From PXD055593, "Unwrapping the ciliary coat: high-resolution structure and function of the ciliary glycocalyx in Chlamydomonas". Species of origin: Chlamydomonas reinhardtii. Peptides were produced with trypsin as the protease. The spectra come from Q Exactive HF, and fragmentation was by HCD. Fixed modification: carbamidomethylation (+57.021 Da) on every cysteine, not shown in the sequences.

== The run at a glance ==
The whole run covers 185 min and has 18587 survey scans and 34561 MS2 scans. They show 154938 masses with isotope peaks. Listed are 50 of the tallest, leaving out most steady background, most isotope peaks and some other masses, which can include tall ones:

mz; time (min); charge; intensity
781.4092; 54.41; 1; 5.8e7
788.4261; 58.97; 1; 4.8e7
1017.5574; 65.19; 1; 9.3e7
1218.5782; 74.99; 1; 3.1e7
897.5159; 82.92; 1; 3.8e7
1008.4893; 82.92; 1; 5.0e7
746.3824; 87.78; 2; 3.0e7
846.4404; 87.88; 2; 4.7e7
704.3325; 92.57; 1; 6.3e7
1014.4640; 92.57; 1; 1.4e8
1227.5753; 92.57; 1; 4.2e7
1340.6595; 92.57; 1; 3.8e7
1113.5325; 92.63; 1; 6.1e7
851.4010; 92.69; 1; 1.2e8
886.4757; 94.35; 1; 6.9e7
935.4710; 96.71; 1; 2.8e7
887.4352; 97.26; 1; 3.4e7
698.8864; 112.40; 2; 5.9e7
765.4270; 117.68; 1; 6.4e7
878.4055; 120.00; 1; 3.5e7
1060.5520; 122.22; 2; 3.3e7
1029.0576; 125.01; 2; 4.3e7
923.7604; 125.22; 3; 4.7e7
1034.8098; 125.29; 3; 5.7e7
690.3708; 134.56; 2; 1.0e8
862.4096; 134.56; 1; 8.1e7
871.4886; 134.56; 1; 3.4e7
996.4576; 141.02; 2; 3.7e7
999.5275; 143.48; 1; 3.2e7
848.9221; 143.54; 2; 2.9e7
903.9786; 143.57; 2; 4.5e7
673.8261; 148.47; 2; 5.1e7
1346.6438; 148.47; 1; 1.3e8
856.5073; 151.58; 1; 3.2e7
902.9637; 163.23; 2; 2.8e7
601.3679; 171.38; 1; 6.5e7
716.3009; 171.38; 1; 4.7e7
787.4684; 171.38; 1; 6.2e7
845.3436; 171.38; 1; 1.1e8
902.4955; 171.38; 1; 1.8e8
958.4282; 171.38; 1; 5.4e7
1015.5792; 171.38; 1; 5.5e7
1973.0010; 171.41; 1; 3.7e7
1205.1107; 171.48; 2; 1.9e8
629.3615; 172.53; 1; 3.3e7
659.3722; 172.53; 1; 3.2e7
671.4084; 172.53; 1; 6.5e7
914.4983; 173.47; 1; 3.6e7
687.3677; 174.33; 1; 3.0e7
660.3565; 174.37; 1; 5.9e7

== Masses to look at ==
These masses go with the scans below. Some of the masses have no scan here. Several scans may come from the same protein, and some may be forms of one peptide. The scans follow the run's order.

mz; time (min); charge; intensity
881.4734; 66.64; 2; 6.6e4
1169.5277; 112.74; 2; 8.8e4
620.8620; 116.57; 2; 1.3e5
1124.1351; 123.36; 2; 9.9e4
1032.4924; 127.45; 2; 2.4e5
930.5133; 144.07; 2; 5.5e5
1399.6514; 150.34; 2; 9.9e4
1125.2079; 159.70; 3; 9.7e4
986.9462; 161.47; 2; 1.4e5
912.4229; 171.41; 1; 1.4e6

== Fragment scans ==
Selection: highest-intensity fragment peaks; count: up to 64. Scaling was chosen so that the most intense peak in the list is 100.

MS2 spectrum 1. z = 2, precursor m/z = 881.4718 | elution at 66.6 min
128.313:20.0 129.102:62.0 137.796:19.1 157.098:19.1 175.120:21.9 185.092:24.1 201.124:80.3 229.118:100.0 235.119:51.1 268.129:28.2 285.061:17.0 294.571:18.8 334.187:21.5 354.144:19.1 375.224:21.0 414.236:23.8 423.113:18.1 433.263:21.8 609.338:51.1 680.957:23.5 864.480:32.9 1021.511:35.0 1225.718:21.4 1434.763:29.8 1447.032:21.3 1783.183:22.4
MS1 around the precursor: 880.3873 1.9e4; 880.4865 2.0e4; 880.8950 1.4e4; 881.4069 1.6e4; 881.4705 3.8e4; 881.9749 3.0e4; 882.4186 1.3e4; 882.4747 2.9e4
Ions assigned: 375.224 = y3 +VEK, 609.338 = y5 +PH, 1434.763 = y13, 229.118 = b2 +VE, 129.102 = y1-H2O, 201.124 = a2, 334.187 = internal VPH, 414.236 = internal PSTK
Proposed peptides:
1. VEVPSTKPSEVPHVEK - fairly high, 90%
Source protein: cGMP-dependent protein kinase (CPKG1, Q695H0)

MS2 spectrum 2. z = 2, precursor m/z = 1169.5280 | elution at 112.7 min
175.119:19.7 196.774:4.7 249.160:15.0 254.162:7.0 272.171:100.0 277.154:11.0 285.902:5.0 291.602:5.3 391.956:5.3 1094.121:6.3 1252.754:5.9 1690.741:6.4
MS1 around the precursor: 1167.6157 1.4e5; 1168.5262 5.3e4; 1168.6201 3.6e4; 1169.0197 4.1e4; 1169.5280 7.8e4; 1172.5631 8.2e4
Ions assigned: 175.119 = y1 +R, 272.171 = y2 +P, 277.154 = b2 +YL, 254.162 = y2-H2O, 249.160 = a2
Proposed peptides:
1. YLVSCTLDAADCPAGMQPDPR via the M+1 peak - low, 60%
2. other - low, 40%
Source protein: adenylate kinase (CHLRE_12g519950v5, A0A2K3D425), if the peptide is right

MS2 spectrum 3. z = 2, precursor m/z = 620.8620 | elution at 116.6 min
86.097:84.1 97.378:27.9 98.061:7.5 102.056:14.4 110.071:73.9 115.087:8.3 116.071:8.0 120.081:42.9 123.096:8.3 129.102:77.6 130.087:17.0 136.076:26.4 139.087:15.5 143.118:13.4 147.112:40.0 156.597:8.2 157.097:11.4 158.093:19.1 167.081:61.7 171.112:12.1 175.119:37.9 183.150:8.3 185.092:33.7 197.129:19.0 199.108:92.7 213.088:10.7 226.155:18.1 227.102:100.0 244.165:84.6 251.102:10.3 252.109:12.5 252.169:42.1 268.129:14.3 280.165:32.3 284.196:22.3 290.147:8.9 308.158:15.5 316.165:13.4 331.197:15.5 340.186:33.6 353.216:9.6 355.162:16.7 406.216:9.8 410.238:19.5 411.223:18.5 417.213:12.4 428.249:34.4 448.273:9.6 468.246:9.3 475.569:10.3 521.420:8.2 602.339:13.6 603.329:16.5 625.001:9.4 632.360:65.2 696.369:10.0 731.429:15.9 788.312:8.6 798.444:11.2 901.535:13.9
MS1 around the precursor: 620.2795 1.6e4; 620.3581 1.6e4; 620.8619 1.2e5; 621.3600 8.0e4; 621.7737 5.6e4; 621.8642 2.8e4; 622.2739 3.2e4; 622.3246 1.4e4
Ions assigned: 147.112 = y1 +K, 448.273 = y4 +TSL, 632.360 = y6 +PS, 731.429 = y7 +V, 901.535 = y9 +AV, 227.102 = b2 +PE, 340.186 = b3 +L, 411.223 = b4 +A, 129.102 = y1-H2O, 130.087 = y1-NH3, 199.108 = a2, 284.196 = internal LAV, 86.097 = imm(L/I), 102.056 = imm(E)
Proposed peptides:
1. PELAVVPSTSLK - high, 99%
Source protein: adenylate kinase (CHLRE_12g519950v5, A0A2K3D425)

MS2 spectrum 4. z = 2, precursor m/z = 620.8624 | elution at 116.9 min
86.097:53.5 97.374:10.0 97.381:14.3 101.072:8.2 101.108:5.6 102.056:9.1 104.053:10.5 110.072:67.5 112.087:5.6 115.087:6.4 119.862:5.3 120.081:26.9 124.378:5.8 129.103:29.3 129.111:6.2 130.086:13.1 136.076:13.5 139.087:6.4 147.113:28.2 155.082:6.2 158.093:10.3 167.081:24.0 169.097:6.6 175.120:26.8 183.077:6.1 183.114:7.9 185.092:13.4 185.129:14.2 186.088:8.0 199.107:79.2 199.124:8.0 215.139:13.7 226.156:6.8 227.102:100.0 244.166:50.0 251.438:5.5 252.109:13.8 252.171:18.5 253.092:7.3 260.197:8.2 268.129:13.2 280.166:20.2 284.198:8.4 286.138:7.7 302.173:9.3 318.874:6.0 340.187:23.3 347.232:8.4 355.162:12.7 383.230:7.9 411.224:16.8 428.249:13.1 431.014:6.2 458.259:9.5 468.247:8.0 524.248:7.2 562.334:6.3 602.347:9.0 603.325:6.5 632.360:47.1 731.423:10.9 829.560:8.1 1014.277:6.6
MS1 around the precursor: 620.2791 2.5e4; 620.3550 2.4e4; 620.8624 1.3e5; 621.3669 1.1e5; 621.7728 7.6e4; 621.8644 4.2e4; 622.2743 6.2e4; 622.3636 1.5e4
The same precursor as scan 3 and at about the same time. The peaks in common include scan 3's b2, b3, b4, y1, y6 and y7.
Ions assigned: 147.113 = y1 +K, 260.197 = y2 +L, 347.232 = y3 +S, 632.360 = y6 +PST, 731.423 = y7 +V, 227.102 = b2 +PE, 340.187 = b3 +L, 411.224 = b4 +A, 129.103 = y1-H2O, 130.086 = y1-NH3, 199.107 = a2, 383.230 = a4, 268.129 = internal PST-H2O, 284.198 = internal LAV, 286.138 = internal PST, 302.173 = internal TSL, 86.097 = imm(L/I), 101.108 = imm(K), 102.056 = imm(E)
Proposed peptides:
1. PELAVVPSTSLK - high, 99%
Source protein: adenylate kinase (CHLRE_12g519950v5, A0A2K3D425)

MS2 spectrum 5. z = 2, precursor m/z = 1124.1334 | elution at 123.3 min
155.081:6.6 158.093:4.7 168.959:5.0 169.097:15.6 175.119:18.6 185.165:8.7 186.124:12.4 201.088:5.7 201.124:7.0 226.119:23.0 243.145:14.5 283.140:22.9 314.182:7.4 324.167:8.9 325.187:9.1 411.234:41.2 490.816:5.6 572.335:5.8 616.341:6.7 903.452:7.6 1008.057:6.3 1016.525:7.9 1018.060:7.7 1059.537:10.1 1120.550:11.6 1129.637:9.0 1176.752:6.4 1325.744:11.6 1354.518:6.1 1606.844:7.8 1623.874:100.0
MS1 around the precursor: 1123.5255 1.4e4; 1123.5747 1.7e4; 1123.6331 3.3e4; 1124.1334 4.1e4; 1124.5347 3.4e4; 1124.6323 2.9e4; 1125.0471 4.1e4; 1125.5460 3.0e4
Ions assigned: 175.119 = y1 +R, 616.341 = y5, 903.452 = y8 +SAE, 1325.744 = y12, 1623.874 = y16, 158.093 = y1-NH3, 1606.844 = y16-NH3, 185.165 = a2, 155.081 = internal PG, 169.097 = internal PA, 186.124 = internal GK, 201.088 = internal AE, 201.124 = internal LS, 226.119 = internal PAG, 243.145 = internal GGK, 283.140 = internal PAGG, 314.182 = internal AGGK, 411.234 = internal PAGGK
Proposed peptides:
1. VLPAGGKPGSGPVLLSAEQLAER via the M+1 peak - fairly high, 90%
Source protein: adenylate kinase (CHLRE_12g519950v5, A0A2K3D425)

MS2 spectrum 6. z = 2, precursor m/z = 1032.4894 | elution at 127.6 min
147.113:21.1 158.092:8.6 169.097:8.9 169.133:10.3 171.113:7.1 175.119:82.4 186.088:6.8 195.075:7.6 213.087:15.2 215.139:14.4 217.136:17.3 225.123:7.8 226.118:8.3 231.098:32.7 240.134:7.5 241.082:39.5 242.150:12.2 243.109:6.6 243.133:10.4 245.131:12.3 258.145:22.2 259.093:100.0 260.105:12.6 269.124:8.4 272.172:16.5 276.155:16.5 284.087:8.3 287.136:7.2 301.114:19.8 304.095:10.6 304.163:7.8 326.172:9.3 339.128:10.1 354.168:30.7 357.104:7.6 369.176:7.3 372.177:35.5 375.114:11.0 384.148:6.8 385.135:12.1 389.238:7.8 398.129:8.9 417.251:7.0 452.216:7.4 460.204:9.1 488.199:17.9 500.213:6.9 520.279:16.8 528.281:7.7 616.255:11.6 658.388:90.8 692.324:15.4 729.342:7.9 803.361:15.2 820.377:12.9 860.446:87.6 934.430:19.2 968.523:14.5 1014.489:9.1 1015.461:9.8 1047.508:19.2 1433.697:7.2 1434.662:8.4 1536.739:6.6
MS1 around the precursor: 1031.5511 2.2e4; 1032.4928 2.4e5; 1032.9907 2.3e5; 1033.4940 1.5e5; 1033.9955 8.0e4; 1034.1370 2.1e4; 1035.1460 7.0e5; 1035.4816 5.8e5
Ions assigned: 147.113 = y1 +K, 276.155 = y2 +E, 389.238 = y3 +L, 520.279 = y4 +M, 692.324 = y6 +GD, 820.377 = y7 +Q, 934.430 = y8 +N, 1047.508 = y9 +L, 1433.697 = y13, 259.093 = b2 +EE, 372.177 = b3 +L, 258.145 = y2-H2O, 803.361 = y7-NH3, 241.082 = b2-H2O, 354.168 = b3-H2O, 231.098 = a2, 301.114 = internal QGD, 304.095 = internal GDM
Proposed peptides:
1. EELMQGDTILNQGDMLEK - high, 99%
Source protein: cGMP-dependent protein kinase (CPKG1, Q695H0)

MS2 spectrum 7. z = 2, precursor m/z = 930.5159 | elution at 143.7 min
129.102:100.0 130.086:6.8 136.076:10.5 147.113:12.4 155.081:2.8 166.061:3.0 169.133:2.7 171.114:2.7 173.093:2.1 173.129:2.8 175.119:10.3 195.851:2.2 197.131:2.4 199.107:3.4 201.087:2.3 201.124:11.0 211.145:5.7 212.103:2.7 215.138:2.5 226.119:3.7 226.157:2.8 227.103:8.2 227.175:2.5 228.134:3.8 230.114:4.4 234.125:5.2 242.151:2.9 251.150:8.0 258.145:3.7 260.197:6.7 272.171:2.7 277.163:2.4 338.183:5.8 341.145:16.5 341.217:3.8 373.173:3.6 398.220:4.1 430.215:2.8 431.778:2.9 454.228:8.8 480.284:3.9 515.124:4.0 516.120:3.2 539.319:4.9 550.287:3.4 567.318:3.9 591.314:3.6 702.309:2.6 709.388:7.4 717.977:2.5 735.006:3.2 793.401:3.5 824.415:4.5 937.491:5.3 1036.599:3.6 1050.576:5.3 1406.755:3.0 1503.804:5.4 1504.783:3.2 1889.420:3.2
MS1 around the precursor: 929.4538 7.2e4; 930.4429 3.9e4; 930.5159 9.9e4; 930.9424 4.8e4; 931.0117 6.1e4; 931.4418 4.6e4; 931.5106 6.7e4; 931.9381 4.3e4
Ions assigned: 147.113 = y1 +K, 260.197 = y2 +I, 480.284 = y4 +GY, 709.388 = y6 +TQ, 824.415 = y7 +D, 937.491 = y8 +L, 1050.576 = y9 +L, 1406.755 = y12 +ENL, 1503.804 = y13 +P, 1036.599 = b9, 129.102 = y1-H2O, 130.086 = y1-NH3, 591.314 = y5-NH3, 793.401 = b7-NH3, 567.318 = b10-H2O²⁺, 201.124 = a2, 341.145 = internal PEN, 341.217 = internal NLL, 454.228 = internal PENL, 136.076 = imm(Y)
Proposed peptides:
1. DLKPENLLLDTQGYIK - high, 98%
Source protein: cGMP-dependent protein kinase (CPKG1, Q695H0)

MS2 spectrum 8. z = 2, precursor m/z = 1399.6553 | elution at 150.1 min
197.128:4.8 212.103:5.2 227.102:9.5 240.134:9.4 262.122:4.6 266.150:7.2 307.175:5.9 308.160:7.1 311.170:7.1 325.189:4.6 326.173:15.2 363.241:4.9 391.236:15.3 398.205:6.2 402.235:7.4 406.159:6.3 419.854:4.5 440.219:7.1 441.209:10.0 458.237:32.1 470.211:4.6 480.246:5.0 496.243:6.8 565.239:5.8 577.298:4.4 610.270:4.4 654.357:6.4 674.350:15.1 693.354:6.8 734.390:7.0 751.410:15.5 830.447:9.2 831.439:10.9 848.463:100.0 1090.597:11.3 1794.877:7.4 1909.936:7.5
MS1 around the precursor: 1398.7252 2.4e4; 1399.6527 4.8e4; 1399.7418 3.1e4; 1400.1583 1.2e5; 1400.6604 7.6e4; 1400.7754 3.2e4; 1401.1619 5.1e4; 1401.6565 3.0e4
Ions assigned: 458.237 = y4, 654.357 = y6 +PV, 751.410 = y7 +P, 848.463 = y8 +P, 1090.597 = y10 +LE, 1794.877 = y16, 212.103 = b2 +NP, 325.189 = b3 +L, 440.219 = b4 +D, 441.209 = y4-NH3, 734.390 = y7-NH3, 830.447 = y8-H2O, 831.439 = y8-NH3, 307.175 = b3-H2O, 308.160 = b3-NH3, 197.128 = internal PV, 227.102 = internal EP, 326.173 = internal PLD, 391.236 = internal PPPV, 480.246 = internal PVPAD, 577.298 = internal PPVPAD
Proposed peptides:
1. NPLDTSNFDNFDNVDLEPPPVPADR - fairly high, 90%
Source protein: cGMP-dependent protein kinase (CPKG1, Q695H0)

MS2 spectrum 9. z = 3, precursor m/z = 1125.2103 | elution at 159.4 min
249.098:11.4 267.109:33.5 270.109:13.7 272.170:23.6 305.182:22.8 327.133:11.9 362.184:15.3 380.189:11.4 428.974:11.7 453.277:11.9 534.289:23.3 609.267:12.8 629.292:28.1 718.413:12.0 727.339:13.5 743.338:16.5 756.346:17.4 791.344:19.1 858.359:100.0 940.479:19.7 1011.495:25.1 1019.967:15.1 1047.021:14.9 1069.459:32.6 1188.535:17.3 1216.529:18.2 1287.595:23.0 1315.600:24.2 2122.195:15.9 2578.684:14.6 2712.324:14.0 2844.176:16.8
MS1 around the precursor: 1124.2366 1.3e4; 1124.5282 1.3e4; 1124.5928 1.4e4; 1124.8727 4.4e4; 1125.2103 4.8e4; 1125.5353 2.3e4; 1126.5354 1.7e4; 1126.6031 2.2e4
Ions assigned: 305.182 = y3 +TGK, 534.289 = y5 +TQ, 718.413 = y7 +AI, 743.338 = b6, 858.359 = b7 +D, 1069.459 = b9 +PN, 1216.529 = b10 +F, 1315.600 = b11 +V, 791.344 = b13²⁺ +HE, 1019.967 = b18-H2O²⁺, 1188.535 = a10, 1287.595 = a11, 249.098 = internal HE-H2O, 267.109 = internal HE, 327.133 = internal DPN
Proposed peptides:
1. NDERVEDPNFVHEIAGFSYFGETAITQTGK via the M+2 peak - fairly high, 90%
Source protein: cGMP-dependent protein kinase (CPKG1, Q695H0)

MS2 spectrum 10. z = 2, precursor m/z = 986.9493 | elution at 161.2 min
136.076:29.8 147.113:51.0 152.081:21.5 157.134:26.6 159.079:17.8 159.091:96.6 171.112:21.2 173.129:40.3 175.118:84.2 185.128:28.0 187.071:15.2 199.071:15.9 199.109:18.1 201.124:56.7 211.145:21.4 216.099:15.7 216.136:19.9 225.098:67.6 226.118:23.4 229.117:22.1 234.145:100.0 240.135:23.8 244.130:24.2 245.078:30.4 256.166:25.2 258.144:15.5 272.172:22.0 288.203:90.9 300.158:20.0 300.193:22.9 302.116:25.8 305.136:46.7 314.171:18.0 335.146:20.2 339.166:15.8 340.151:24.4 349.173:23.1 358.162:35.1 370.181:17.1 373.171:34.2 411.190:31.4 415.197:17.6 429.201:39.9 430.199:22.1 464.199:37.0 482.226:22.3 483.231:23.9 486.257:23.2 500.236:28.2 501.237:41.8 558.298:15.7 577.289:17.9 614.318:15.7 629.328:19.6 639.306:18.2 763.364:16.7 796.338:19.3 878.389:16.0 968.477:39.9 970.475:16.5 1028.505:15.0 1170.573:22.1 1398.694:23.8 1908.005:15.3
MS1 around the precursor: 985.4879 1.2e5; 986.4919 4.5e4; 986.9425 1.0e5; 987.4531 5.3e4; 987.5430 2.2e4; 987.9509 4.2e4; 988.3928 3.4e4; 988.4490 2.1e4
Ions assigned: 147.113 = y1 +K, 234.145 = y2 +S, 349.173 = y3 +D, 464.199 = y4 +D, 577.289 = y5 +I, 763.364 = y6 +W, 878.389 = y7 +D, 225.098 = b2 +HS, 796.338 = b6, 216.136 = y2-H2O, 335.146 = b3-H2O, 415.197 = internal LWD, 159.091 = imm(W)
Proposed peptides:
1. HSQQWELWDWIDDSK - high, 99%
Source protein: cGMP-dependent protein kinase (CPKG1, Q695H0)

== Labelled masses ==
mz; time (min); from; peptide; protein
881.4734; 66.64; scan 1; VEVPSTKPSEVPHVEK; CPKG1
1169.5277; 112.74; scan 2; YLVSCTLDAADCPAGMQPDPR via the M+1 peak (uncertain); adenylate kinase (A0A2K3D425), if the peptide is right
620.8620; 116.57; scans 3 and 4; PELAVVPSTSLK; adenylate kinase (A0A2K3D425)
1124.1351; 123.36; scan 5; VLPAGGKPGSGPVLLSAEQLAER via the M+1 peak; adenylate kinase (A0A2K3D425)
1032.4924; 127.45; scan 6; EELMQGDTILNQGDMLEK; CPKG1
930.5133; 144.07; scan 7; DLKPENLLLDTQGYIK; CPKG1
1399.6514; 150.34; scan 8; NPLDTSNFDNFDNVDLEPPPVPADR; CPKG1
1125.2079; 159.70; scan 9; NDERVEDPNFVHEIAGFSYFGETAITQTGK via the M+2 peak; CPKG1
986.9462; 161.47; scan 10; HSQQWELWDWIDDSK; CPKG1
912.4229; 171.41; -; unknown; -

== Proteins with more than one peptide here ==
- Scans 1, 6, 7, 8, 9 and 10: 6 peptides of cGMP-dependent protein kinase (CPKG1, Q695H0). These scans cover residues 43-58, 447-464, 478-507, 827-842, 985-1009 and 1013-1027 of its 1027 residues.
- Scans 3, 4 and 5: 2 peptides of adenylate kinase (CHLRE_12g519950v5, A0A2K3D425). These scans cover residues 1463-1474 and 2415-2437 of its 2540 residues. Scan 2 may belong here too.